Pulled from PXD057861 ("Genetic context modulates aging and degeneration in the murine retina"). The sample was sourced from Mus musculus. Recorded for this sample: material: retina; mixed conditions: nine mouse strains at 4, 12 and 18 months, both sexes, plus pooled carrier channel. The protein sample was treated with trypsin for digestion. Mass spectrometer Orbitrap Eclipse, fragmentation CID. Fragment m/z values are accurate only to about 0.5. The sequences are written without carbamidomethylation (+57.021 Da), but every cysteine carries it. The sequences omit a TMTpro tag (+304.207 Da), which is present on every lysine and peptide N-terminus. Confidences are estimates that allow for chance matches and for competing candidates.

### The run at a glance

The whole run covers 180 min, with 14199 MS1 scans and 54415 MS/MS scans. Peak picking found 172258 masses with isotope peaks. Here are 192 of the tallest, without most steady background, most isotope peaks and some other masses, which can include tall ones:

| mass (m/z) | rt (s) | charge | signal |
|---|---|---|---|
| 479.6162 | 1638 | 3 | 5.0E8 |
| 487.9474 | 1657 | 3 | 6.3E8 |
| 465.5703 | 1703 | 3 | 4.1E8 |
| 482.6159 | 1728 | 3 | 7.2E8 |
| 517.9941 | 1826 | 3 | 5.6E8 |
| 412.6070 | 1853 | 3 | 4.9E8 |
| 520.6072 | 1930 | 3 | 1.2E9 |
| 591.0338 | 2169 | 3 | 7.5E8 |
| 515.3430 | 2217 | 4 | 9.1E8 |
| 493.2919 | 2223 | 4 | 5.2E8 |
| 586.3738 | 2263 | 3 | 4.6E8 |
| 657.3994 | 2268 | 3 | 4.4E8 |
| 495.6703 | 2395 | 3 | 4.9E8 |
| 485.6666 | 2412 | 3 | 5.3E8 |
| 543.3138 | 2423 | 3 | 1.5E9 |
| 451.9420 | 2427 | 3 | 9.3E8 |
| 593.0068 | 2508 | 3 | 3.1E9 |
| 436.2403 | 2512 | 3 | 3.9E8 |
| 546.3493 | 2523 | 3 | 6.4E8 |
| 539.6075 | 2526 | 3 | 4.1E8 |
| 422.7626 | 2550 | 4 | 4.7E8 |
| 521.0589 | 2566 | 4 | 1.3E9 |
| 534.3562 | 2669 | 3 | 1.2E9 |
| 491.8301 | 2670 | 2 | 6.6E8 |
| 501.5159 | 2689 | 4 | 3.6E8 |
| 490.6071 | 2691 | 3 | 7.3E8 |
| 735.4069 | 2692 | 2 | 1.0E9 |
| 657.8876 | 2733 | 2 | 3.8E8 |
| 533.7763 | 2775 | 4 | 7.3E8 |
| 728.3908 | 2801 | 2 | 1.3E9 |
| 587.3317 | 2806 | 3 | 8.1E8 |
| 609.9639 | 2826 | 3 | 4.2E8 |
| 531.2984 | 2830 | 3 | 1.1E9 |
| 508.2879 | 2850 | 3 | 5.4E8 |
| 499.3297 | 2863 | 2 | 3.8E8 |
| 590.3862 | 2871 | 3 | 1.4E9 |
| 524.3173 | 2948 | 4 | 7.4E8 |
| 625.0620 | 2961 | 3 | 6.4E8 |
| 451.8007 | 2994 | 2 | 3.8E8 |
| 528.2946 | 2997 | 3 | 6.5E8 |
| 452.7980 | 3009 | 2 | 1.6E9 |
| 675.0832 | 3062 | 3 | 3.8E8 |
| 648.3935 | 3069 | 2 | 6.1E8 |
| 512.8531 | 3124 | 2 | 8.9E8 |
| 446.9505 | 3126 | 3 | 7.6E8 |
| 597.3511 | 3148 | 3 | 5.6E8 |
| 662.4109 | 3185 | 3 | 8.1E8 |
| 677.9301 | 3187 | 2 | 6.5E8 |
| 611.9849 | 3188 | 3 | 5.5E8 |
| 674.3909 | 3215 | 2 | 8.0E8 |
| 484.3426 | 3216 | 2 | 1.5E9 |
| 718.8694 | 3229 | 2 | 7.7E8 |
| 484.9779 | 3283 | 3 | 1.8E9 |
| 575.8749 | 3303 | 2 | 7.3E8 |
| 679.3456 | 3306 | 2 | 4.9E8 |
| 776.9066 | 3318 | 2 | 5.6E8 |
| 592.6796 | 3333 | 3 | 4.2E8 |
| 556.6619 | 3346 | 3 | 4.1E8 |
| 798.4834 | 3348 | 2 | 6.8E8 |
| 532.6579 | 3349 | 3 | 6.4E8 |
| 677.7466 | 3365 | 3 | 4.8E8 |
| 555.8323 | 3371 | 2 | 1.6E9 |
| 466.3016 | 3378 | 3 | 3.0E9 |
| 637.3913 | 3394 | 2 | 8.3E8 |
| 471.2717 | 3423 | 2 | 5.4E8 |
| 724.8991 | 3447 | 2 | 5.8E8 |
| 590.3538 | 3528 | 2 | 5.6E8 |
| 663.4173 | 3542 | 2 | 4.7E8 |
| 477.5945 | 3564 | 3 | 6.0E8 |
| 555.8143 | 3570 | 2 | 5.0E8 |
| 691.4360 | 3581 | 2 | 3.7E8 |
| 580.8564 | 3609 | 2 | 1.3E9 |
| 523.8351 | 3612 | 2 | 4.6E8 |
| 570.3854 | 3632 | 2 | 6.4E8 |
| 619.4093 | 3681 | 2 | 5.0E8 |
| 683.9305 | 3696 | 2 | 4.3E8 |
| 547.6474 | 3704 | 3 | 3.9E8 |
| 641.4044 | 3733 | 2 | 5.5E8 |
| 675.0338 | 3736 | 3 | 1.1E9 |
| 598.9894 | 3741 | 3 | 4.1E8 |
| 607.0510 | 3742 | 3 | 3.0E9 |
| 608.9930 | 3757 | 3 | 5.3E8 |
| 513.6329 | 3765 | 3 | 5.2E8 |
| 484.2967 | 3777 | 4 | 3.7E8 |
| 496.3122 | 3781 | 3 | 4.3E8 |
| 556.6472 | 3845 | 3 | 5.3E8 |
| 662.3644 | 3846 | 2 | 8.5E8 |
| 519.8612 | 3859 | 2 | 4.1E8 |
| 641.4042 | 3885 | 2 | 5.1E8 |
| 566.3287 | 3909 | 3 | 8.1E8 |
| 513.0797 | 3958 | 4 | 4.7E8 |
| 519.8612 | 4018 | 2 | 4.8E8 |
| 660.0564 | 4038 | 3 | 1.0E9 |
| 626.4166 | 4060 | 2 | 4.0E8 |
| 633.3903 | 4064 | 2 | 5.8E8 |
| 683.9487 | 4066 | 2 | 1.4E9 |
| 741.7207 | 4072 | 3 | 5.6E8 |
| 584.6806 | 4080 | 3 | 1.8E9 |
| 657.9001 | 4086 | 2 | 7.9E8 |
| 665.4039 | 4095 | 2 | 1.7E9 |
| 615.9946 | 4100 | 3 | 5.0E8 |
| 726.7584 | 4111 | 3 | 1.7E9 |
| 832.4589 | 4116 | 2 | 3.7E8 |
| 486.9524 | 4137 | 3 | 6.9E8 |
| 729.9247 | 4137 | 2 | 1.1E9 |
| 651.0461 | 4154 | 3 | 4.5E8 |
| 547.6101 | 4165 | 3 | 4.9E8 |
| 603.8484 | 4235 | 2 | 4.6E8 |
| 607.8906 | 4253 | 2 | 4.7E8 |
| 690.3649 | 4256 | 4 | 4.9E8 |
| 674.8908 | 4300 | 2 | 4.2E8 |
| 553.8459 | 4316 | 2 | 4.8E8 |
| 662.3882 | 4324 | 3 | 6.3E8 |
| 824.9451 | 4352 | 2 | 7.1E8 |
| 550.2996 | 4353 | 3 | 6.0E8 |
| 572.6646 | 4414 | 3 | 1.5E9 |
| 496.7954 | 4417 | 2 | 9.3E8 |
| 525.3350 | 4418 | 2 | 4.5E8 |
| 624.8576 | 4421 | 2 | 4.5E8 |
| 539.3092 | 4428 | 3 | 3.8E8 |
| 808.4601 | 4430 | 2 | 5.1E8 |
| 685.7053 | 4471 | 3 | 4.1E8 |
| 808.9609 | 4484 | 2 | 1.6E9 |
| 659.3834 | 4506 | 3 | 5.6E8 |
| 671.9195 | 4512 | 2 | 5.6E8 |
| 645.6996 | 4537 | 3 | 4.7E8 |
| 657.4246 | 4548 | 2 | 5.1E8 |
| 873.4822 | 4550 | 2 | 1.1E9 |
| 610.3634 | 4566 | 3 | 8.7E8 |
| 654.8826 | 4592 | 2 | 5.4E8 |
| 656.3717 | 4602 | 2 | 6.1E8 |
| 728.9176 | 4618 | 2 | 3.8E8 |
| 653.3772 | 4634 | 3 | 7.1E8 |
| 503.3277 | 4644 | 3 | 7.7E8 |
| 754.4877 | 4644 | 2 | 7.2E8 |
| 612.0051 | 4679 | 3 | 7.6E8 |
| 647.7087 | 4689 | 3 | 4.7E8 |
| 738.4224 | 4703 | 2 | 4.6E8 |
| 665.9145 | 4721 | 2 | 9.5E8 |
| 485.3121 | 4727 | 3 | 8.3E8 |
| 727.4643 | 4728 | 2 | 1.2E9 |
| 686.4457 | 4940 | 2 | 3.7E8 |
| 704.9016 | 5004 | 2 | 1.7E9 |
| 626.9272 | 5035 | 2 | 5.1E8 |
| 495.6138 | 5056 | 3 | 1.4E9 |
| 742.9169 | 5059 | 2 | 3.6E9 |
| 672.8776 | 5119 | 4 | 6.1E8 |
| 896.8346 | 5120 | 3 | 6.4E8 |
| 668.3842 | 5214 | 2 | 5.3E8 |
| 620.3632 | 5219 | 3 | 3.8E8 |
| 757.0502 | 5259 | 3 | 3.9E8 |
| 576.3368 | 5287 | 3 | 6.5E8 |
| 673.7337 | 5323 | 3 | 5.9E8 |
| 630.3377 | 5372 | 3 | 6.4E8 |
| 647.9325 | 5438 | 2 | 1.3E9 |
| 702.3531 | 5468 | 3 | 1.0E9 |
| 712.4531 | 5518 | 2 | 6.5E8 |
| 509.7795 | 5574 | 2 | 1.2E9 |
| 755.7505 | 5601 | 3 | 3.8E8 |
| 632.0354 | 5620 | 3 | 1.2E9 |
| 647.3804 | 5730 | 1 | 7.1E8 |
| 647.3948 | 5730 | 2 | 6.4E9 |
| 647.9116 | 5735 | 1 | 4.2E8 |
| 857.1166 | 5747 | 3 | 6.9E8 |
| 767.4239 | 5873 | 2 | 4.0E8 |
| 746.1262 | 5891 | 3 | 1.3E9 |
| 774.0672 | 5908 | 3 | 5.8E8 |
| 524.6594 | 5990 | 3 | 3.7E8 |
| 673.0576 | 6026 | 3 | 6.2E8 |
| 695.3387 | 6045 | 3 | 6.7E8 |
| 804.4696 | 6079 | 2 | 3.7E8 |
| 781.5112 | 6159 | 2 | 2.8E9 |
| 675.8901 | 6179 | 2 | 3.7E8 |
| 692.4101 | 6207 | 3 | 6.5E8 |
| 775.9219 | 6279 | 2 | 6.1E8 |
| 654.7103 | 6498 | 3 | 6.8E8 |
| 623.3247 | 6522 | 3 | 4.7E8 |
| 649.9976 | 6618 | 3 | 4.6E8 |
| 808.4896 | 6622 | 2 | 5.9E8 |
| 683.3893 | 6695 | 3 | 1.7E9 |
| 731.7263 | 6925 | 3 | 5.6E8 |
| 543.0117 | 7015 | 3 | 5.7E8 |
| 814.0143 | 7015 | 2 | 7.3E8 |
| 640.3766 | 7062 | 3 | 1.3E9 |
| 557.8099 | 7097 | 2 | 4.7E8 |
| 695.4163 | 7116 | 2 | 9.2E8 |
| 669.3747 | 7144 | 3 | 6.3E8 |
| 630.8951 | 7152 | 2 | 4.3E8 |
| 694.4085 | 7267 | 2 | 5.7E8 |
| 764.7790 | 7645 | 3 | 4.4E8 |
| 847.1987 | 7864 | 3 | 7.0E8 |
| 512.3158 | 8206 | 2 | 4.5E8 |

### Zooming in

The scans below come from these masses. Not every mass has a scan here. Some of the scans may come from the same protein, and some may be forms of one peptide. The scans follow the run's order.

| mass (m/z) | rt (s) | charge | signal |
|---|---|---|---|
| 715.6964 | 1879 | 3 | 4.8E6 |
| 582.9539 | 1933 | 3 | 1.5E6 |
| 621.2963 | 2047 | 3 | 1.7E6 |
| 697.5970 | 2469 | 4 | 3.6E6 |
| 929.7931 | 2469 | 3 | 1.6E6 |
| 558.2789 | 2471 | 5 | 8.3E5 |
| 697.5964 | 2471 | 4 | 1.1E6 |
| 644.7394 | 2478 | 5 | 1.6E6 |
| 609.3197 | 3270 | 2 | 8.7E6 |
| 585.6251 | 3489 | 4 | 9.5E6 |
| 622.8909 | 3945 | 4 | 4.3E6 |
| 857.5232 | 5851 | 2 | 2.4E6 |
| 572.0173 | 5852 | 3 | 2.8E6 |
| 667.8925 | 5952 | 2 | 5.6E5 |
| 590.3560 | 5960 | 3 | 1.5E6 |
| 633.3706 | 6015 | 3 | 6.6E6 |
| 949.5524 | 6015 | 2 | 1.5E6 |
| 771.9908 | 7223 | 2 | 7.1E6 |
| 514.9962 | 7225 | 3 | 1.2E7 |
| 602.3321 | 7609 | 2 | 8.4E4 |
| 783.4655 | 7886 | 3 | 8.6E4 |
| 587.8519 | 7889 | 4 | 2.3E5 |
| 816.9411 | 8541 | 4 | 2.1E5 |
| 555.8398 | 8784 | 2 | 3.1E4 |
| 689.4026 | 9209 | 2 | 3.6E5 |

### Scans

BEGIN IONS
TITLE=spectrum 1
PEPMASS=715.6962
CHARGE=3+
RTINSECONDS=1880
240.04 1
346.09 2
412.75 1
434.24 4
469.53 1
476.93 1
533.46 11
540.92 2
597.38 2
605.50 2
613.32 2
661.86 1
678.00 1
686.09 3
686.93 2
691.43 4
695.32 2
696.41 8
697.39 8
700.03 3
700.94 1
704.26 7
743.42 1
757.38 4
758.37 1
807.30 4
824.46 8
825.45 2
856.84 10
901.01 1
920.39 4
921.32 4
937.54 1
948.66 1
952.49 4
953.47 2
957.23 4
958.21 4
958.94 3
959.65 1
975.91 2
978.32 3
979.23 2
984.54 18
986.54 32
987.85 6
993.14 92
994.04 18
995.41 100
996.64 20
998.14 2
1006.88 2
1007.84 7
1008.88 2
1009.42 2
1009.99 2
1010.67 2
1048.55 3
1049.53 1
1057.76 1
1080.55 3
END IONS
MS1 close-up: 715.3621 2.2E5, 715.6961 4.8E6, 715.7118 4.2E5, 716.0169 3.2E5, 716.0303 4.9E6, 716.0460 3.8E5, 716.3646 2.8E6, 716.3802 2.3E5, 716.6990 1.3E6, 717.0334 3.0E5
Annotated peaks: -
Best match: none found

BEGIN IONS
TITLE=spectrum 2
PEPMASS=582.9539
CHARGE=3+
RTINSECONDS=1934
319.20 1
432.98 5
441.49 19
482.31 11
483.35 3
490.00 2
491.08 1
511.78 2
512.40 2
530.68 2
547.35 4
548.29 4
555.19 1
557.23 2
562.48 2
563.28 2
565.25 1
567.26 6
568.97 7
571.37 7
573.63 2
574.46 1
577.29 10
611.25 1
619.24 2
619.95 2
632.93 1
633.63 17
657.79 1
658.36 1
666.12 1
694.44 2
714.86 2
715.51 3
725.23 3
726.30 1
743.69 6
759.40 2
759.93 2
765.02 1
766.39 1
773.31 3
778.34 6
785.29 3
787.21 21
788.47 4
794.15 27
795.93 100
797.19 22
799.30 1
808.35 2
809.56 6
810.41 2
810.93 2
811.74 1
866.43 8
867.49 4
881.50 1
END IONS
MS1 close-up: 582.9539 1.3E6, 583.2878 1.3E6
Annotated peaks: y4 = 482.31, y6 +NE = 725.23, y7++ +R = 441.49, b3 +QGG = 547.35, b4 +F = 694.44, b6 +GD = 866.43, b8++ +RN = 568.97, b9++ +E = 633.63, b10++ +Y = 714.86, b12++ +GS = 787.21, p-H2O+++ = 577.29, y4 M+1 = 483.35, y6 M+1 = 726.30, b6 M+1 = 867.49
Best match: QGGFGDRNEYGSR (99%)
From: Far upstream element-binding protein 2 (Khsrp, Q3U0V1)

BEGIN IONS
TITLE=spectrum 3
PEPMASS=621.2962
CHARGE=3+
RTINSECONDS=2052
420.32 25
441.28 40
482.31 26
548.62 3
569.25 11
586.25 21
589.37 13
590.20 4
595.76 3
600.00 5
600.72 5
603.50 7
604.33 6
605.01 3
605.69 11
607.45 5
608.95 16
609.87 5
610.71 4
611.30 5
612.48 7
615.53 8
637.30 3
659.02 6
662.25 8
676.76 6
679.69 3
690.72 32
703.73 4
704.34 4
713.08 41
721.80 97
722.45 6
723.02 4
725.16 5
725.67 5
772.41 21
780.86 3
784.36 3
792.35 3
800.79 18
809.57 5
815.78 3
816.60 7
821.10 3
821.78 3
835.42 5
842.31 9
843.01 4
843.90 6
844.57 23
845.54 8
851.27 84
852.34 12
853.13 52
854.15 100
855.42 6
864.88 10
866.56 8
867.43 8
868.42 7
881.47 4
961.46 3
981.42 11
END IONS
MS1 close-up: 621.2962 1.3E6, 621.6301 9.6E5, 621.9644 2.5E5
Relative to scan 2, this peptide measures about 115.03 Da heavier. Shared peaks include scan 2's y4 and y7++. Moved by the same mass, divided by the ion's charge: that scan's b3 to 662.25 (b4 here), b4 to 809.57 (b5 here), b6 to 981.42 (b7 here), b9++ to 690.72 (b10++ here), b10++ to 772.41 (b11++ here).
Annotated peaks: y4 = 482.31, y5 +E = 611.30, y7 +RN = 881.47, y7++ = 441.28, y13++ = 721.80, b1 +D = 420.32, b4 +QGG = 662.25, b5 +F = 809.57, b6 +G = 866.56, b7 +D = 981.42, b8++ +R = 569.25, b10++ +NE = 690.72, b11++ +Y = 772.41, b12++ +G = 800.79, b13++ +S = 844.57
Best match: DQGGFGDRNEYGSR (99%)
From: Far upstream element-binding protein 2 (Khsrp, Q3U0V1)

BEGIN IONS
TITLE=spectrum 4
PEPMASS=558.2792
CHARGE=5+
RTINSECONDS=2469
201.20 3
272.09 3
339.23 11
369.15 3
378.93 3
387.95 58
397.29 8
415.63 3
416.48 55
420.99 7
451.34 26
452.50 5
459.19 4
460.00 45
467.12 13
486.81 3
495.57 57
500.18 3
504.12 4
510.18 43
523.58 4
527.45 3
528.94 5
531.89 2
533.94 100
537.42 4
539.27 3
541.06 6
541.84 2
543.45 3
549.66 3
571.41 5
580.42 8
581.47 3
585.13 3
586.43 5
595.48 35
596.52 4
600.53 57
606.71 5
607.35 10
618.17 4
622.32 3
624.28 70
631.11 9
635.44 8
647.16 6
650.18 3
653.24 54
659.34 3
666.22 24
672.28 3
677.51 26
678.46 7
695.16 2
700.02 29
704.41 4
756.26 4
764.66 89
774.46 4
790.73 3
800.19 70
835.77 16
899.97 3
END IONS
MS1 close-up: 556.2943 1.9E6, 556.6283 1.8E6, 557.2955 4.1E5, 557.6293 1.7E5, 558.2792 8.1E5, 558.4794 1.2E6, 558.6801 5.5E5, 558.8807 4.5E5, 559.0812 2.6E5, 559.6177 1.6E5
Annotated peaks: y1 +K = 451.34, y2 +E = 580.42, y3 +P = 677.51, y4 +P = 774.46, y4++ = 387.95, y5++ +G = 416.48, y6++ +S = 460.00, y7++ +A = 495.57, y9++ +AE = 595.48, y10++ +A = 631.11, b11++ = 700.02, b12++ +E = 764.66, b13++ +A = 800.19, b14++ +A = 835.77, b15++ +E = 899.97, y1 M+1 = 452.50, y2 M+1 = 581.47, y3 M+1 = 678.46
Best match: NQEAGHEAAGEEAAEASGPPEK (99%)
From: Cell growth-regulating nucleolar protein (Lyar, Q08288)

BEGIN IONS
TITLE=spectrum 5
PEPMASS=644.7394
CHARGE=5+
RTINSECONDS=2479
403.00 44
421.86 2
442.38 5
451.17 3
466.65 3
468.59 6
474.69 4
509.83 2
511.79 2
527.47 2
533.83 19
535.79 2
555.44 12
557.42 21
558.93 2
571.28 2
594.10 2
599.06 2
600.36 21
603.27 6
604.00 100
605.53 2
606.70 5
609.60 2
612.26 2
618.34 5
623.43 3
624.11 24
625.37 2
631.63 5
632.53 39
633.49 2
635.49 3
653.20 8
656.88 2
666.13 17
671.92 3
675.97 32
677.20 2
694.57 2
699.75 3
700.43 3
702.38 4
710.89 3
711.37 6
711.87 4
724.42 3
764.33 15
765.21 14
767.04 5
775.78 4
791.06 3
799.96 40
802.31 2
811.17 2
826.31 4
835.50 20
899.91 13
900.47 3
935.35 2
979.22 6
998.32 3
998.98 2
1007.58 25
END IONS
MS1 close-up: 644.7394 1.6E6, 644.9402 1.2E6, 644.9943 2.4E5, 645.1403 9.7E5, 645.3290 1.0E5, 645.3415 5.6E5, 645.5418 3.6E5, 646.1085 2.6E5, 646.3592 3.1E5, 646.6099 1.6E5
Relative to scan 4, the neutral mass is about 432.30 Da heavier. Shared peaks include scan 4's b12++, b13++, b14++ and b15++. Moved by the same mass, divided by the ion's charge: that scan's y4++ to 604.00 (y5++ here), y5++ to 632.53 (y6++ here), y6++ to 675.97 (y7++ here).
Annotated peaks: y4++ = 555.44, y5++ +P = 604.00, y6++ +G = 632.53, y7++ +S = 675.97, b5++ = 403.00, b12++ = 764.33, b13++ +A = 799.96, b14++ +A = 835.50, b15++ +E = 899.91, b18++ +ASG = 1007.58
Best match: NQEAGHEAAGEEAAEASGPPEKK (99%)
From: Cell growth-regulating nucleolar protein (Lyar, Q08288)

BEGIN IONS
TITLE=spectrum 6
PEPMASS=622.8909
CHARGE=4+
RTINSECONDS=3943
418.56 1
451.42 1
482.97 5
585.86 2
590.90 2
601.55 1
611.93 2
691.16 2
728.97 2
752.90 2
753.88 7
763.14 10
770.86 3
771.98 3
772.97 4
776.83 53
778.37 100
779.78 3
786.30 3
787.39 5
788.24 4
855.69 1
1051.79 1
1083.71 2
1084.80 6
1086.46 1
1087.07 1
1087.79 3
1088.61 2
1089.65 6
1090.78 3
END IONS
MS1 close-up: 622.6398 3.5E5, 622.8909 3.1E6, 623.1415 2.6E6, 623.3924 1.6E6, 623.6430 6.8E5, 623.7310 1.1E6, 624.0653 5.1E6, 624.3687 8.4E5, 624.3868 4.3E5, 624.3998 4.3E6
Annotated peaks: y4 = 1083.71, y9++ = 763.14, y13+++ = 691.16, b5++ = 482.97
Best match: LLYNRPGTVSSLKK (90%)
From: Protein DEK (Dek, Q7TNV0)

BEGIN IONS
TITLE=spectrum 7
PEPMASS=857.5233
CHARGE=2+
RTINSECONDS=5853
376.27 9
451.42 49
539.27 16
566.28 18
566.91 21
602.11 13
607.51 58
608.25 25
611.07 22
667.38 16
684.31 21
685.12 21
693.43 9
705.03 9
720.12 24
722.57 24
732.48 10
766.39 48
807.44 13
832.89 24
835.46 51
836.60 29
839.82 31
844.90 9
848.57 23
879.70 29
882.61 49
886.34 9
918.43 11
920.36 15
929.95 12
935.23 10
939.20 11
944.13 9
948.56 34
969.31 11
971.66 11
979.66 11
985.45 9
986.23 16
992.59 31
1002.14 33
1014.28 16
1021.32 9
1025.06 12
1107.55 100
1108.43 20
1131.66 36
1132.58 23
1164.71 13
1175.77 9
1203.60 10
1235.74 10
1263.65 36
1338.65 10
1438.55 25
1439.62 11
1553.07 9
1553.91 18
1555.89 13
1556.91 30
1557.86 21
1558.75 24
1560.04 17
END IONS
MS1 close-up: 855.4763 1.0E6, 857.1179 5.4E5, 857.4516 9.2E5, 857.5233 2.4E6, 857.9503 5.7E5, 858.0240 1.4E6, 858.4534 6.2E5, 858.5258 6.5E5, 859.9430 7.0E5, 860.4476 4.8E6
Annotated peaks: y1 +K = 451.42, y3 +GV = 607.51, y5 +LD = 835.46, y6 +I = 948.56, y8 +QV = 1175.77, y9 +Y = 1338.65, b1 +A = 376.27, b2 +Y = 539.27, b3 +Q = 667.38, b4 +V = 766.39, b6 +IL = 992.59, b7 +D = 1107.55, b8 +G = 1164.71, b9 +V = 1263.65, a9 = 1235.74, p-H2O++ = 848.57, y5 M+1 = 836.60, b7 M+1 = 1108.43
Best match: AYQVILDGVK (99%)
From: Apoptosis inhibitor 5 (Api5, O35841)

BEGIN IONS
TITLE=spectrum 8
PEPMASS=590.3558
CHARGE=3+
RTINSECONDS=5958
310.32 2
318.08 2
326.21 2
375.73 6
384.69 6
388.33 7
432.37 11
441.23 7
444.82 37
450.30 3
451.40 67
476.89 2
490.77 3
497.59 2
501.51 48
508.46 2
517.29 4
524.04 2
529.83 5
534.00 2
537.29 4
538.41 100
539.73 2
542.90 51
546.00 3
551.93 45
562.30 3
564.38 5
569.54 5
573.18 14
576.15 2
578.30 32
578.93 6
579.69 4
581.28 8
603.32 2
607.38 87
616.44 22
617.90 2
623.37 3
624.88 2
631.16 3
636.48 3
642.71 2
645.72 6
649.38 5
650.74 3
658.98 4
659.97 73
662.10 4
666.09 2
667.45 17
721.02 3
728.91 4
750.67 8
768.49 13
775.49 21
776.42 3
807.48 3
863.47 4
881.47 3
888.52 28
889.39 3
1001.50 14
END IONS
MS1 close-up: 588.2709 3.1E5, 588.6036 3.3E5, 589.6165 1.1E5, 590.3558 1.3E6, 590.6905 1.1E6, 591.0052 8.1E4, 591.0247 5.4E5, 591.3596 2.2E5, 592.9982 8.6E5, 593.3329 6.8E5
Annotated peaks: y1 +K = 451.40, y2 +S = 538.41, y3 +E = 667.45, y4 +T = 768.49, y5 +L = 881.47, b4 = 775.49, b5 +I = 888.52, b5++ = 444.82, b6++ +L = 501.51, b7++ +T = 551.93, b8++ +E = 616.44, b9++ +S = 659.97, y3-H2O = 649.38, y5-H2O++ = 432.37, b7-H2O++ = 542.90, b8-H2O++ = 607.38, b4 M+1 = 776.42, b5 M+1 = 889.39
Best match: VEELILTESK (99%)
From: Apoptosis inhibitor 5 (Api5, O35841)

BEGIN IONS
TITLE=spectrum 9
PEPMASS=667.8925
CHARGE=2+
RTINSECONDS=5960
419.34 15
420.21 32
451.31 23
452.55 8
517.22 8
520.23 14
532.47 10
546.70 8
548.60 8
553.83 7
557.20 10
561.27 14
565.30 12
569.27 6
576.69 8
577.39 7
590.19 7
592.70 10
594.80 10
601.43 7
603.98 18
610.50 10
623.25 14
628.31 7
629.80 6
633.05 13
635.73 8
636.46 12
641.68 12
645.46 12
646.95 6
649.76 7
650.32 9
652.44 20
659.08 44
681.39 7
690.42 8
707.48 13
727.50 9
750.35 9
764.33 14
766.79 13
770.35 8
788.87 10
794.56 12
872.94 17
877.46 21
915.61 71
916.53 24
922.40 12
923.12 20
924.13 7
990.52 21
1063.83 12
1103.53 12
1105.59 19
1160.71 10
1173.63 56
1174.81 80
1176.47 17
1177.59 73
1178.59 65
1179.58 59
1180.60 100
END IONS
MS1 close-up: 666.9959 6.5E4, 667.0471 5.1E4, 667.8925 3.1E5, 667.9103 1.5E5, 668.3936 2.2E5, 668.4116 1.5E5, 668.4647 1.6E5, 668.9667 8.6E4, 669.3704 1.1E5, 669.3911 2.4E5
Annotated peaks: y6 = 628.31, y7 +V = 727.50, y9 +GM = 915.61, b1 +D = 420.21, b4 +GMV = 707.48, b5 +G = 764.33, b6 +L = 877.46, b7 +I = 990.52, b8 +I = 1103.53, b9 +G = 1160.71, b3-H2O = 590.19, b4-NH3 = 690.42, p-H2O++ = 659.08, y9 M+1 = 916.53
Best match: DGMVGLIIGR (99%)
From: Far upstream element-binding protein 2 (Khsrp, Q3U0V1)

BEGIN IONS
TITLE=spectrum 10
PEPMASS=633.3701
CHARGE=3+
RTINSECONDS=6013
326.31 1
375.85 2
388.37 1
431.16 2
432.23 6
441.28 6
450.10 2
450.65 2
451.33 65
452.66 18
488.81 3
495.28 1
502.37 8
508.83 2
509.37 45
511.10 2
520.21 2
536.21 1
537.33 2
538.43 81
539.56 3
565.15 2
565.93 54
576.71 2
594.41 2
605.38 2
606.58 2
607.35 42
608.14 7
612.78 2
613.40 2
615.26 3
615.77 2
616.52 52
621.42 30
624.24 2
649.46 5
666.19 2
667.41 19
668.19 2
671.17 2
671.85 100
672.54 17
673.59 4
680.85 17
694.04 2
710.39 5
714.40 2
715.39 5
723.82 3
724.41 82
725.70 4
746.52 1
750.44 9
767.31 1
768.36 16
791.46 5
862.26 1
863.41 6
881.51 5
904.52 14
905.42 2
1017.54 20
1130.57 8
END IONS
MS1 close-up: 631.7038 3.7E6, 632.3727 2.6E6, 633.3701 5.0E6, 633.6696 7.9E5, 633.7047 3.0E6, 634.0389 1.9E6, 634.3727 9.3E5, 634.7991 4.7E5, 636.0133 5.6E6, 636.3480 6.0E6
Relative to scan 8, this peptide measures about 129.04 Da heavier. The peaks in common include scan 8's y1, y2, y3, y4 and y5. Moved by the same mass, divided by the ion's charge: scan 8's b4 to 904.52 (b5 here), b5 to 1017.54 (b6 here), b5++ to 509.37 (b6++ here), b6++ to 565.93 (b7++ here), b7++ to 616.52 (b8++ here).
Annotated peaks: y1 +K = 451.33, y2 +S = 538.43, y3 +E = 667.41, y4 +T = 768.36, y5 +L = 881.51, y5++ = 441.28, b4 = 791.46, b5 +L = 904.52, b5++ = 452.66, b6 +I = 1017.54, b6++ = 509.37, b7 +L = 1130.57, b7++ = 565.93, b8++ +T = 616.52, b9++ +E = 680.85, b10++ +S = 724.41, y3-H2O = 649.46, y4-H2O = 750.44, b8-H2O++ = 607.35, b9-H2O++ = 671.85, b10-H2O++ = 715.39, y2 M+1 = 539.56, b5 M+1 = 905.42
Best match: EVEELILTESK (99%)
From: Apoptosis inhibitor 5 (Api5, O35841)

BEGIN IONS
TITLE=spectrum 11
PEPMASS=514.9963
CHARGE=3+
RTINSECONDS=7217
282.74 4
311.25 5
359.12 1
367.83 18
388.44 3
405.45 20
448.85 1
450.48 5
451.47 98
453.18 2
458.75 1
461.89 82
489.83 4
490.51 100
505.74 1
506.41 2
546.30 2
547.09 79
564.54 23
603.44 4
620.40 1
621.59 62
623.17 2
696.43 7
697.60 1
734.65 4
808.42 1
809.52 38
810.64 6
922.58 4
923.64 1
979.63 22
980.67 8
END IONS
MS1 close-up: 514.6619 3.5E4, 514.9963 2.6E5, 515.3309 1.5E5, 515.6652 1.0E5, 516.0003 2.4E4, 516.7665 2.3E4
Annotated peaks: y1 +K = 451.47, y2 +L = 564.54, y2++ = 282.74, y3 +G = 621.59, y3++ = 311.25, y4 +L = 734.65, y4++ = 367.83, b3 +LDY = 696.43, b4 +I = 809.52, b4++ = 405.45, b5 +L = 922.58, b5++ = 461.89, b6 +G = 979.63, b6++ = 490.51, b7++ +L = 547.09, y3-H2O = 603.44, b3 M+1 = 697.60, b4 M+1 = 810.64, b5 M+1 = 923.64, b6 M+1 = 980.67
Best match: LDYILGLK (99%)
From: Small ribosomal subunit protein uS4 (Rps9, Q6ZWN5)

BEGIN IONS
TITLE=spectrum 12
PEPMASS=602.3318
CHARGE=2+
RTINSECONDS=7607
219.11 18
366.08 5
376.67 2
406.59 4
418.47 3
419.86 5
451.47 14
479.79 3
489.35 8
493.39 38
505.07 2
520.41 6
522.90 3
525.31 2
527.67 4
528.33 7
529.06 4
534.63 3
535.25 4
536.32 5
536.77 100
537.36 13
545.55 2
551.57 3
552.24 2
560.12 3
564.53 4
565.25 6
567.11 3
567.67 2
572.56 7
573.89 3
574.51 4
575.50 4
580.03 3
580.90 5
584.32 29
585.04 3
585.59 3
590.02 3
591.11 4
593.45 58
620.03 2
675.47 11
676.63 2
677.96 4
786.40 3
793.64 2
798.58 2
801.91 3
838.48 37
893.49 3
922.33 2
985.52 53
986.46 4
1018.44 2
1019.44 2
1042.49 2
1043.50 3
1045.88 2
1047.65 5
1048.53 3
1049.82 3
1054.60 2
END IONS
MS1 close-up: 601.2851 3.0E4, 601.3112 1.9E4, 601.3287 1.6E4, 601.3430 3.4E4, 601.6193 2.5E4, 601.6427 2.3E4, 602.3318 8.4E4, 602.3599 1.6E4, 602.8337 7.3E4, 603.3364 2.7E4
Annotated peaks: y2 +SL = 219.11, y7 = 786.40, b2 +LA = 489.35, b4 +AD = 675.47, b5 +Y = 838.48, b6 +F = 985.52, b7-H2O = 1054.60, p-H2O++ = 593.45, b4 M+1 = 676.63, b6 M+1 = 986.46
Best match: LAADYFSL (98%)
From: Leucine-rich repeat-containing protein 14 (Lrrc14, Q8VC16)

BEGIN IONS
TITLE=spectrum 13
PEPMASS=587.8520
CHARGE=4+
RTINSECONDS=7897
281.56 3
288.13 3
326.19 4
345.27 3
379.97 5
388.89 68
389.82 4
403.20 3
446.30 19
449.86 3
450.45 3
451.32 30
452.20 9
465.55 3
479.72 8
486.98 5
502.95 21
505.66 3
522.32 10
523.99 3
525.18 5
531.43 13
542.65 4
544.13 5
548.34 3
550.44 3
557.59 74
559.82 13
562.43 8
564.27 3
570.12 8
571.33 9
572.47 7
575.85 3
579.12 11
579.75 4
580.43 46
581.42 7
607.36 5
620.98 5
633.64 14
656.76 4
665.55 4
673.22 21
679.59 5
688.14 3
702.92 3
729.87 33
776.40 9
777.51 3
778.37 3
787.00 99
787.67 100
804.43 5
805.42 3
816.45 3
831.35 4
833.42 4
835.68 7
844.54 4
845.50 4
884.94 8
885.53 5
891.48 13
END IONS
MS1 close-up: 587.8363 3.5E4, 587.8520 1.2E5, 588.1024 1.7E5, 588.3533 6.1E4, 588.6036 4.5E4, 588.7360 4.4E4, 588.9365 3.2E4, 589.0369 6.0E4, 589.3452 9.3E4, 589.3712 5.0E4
Annotated peaks: y1 +K = 451.32, y2 +E = 580.43, y4 +PV = 776.40, y4++ = 388.89, y5 +D = 891.48, y5++ = 446.30, y6++ +L = 502.95, b7++ = 522.32, b8++ +L = 579.12, b10++ +GM = 673.22, b11++ +L = 729.87, b12++ +D = 787.00, b14++ +PV = 884.94, y1 M+1 = 452.20, y2 M+1 = 581.42, y4 M+1 = 777.51
Best match: GRDLAILLGMLDPVEK (99%)
From: Peroxiredoxin-6 (Prdx6, O08709)

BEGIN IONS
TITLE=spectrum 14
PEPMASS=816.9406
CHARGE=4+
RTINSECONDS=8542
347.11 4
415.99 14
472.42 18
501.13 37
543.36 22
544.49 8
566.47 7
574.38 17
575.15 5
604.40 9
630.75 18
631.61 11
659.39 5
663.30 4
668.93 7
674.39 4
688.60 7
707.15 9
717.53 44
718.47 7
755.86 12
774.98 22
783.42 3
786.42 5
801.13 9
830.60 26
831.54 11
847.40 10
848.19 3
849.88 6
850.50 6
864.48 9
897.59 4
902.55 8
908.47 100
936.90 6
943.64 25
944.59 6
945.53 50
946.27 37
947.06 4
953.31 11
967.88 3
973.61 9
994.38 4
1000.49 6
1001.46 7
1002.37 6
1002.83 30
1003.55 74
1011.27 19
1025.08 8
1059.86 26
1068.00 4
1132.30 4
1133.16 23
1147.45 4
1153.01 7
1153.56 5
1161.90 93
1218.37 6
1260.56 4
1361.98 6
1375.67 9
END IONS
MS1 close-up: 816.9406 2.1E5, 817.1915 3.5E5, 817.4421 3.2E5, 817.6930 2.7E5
Annotated peaks: y3 +TAR = 347.11, y5 +PV = 543.36, y6 +M = 674.39, y8 +NN = 902.55, y12++ = 847.40, y14++ +PV = 945.53, y15++ +D = 1002.83, y16++ +L = 1059.86, y16+++ = 707.15, y17++ +M[+15.9949] = 1133.16, y17+++ = 755.86, y18++ +G = 1161.90, y18+++ = 774.98, y19++ +L = 1218.37, b3 +DLA = 604.40, b4 +I = 717.53, b5 +L = 830.60, b5++ = 415.99, b6 +L = 943.64, b6++ = 472.42, b7++ +G = 501.13, b8++ +M[+15.9949] = 574.38, b10 +LD = 1375.67, b12++ +PV = 786.42, b19++ = 1361.98, y14+++ or b9++ = 630.75, y5 M+1 = 544.49, b4 M+1 = 718.47, b5 M+1 = 831.54, b6 M+1 = 944.59
Best match: DLAILLGM[+15.9949]LDPVEKDDNNMPVTAR (99%)
From: Peroxiredoxin-6 (Prdx6, O08709)

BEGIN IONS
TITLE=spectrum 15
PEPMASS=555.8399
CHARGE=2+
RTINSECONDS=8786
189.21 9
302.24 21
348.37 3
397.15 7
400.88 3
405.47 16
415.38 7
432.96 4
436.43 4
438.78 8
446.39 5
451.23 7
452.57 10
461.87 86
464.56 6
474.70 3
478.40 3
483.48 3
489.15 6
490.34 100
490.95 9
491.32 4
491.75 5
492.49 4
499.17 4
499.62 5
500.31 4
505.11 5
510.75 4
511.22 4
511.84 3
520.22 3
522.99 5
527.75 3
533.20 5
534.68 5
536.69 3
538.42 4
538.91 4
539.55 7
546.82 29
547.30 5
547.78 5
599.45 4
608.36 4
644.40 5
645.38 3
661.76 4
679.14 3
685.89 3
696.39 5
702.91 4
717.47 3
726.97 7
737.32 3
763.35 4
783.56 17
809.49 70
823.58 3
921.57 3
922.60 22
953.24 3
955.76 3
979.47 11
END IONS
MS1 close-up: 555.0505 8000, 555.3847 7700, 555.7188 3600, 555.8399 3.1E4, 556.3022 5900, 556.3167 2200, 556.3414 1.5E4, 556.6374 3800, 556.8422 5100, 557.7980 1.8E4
Relative to scan 11, the neutral mass is about 432.30 Da lighter. Recurring here: scan 11's b3, b4, b5 and b6. Shifted by that mass: that scan's y3 to 189.21 (y2 here), y4 to 302.24 (y3 here).
Annotated peaks: y2 +GL = 189.21, y3 +L = 302.24, y4 +I = 415.38, b3 +LDY = 696.39, b4 +I = 809.49, b5 +L = 922.60, b6 +G = 979.47, p-H2O++ = 546.82
Best match: LDYILGL (98%)
From: Small ribosomal subunit protein uS4 (Rps9, Q6ZWN5)

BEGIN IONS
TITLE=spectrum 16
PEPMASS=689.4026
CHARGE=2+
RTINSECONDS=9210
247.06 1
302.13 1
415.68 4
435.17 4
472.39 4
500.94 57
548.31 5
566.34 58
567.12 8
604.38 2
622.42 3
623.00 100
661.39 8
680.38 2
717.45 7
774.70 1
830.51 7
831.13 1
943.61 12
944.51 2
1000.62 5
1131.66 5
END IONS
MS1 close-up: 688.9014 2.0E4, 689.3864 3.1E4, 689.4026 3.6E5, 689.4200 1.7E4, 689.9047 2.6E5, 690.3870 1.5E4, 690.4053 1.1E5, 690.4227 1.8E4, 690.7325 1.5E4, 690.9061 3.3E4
Relative to scan 14, the neutral mass is about 1886.94 Da lighter. The peaks in common include that scan's b3, b4, b5 and b6.
Annotated peaks: y2 +LD = 247.06, y4 +GM = 435.17, y5 +L = 548.31, y6 +L = 661.39, b3 +DLA = 604.38, b4 +I = 717.45, b5 +L = 830.51, b6 +L = 943.61, b7 +G = 1000.62, b8 +M = 1131.66, b6 M+1 = 944.51
Best match: DLAILLGMLD (99%)
From: Peroxiredoxin-6 (Prdx6, O08709)

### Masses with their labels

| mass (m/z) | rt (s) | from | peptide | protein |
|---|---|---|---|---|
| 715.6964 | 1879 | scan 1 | unknown | - |
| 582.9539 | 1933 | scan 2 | QGGFGDRNEYGSR | Khsrp |
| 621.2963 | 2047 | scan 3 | DQGGFGDRNEYGSR | Khsrp |
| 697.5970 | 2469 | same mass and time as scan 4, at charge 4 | NQEAGHEAAGEEAAEASGPPEK | Lyar |
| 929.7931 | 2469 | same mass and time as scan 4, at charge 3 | NQEAGHEAAGEEAAEASGPPEK | Lyar |
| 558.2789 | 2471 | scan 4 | NQEAGHEAAGEEAAEASGPPEK | Lyar |
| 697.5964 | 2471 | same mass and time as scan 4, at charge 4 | NQEAGHEAAGEEAAEASGPPEK | Lyar |
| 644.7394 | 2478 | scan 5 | NQEAGHEAAGEEAAEASGPPEKK | Lyar |
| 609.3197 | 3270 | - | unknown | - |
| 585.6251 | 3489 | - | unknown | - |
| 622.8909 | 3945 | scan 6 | LLYNRPGTVSSLKK | Dek |
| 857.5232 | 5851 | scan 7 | AYQVILDGVK | Api5 |
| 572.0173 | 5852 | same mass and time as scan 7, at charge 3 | AYQVILDGVK | Api5 |
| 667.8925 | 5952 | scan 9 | DGMVGLIIGR | Khsrp |
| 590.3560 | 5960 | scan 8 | VEELILTESK | Api5 |
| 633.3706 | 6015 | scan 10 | EVEELILTESK | Api5 |
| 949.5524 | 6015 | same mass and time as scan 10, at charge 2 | EVEELILTESK | Api5 |
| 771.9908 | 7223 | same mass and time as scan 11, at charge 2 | LDYILGLK | Rps9 |
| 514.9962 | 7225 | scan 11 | LDYILGLK | Rps9 |
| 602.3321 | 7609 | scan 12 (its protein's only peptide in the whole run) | LAADYFSL | Lrrc14 (rests on one peptide) |
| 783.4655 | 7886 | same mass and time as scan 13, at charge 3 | GRDLAILLGMLDPVEK | Prdx6 |
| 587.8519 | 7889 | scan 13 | GRDLAILLGMLDPVEK | Prdx6 |
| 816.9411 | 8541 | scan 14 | DLAILLGM[+15.9949]LDPVEKDDNNMPVTAR | Prdx6 |
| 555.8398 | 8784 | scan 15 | LDYILGL | Rps9 |
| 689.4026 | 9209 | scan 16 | DLAILLGMLD | Prdx6 |

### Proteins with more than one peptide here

- Scans 2, 3 and 9: 3 peptides of Far upstream element-binding protein 2 (Khsrp, Q3U0V1). These scans cover residues 154-163 and 308-321 of its 748 residues.
- Scans 4 and 5: 2 peptides of Cell growth-regulating nucleolar protein (Lyar, Q08288). These scans cover residues 223-245 of its 388 residues.
- Scans 7, 8 and 10: 3 peptides of Apoptosis inhibitor 5 (Api5, O35841). These scans cover residues 27-36 and 170-180 of its 504 residues.
- Scans 11 and 15: 2 peptides of Small ribosomal subunit protein uS4 (Rps9, Q6ZWN5). These scans cover residues 94-101 of its 194 residues.
- Scans 13, 14 and 16: 3 peptides of Peroxiredoxin-6 (Prdx6, O08709). These scans cover residues 107-132 of its 224 residues.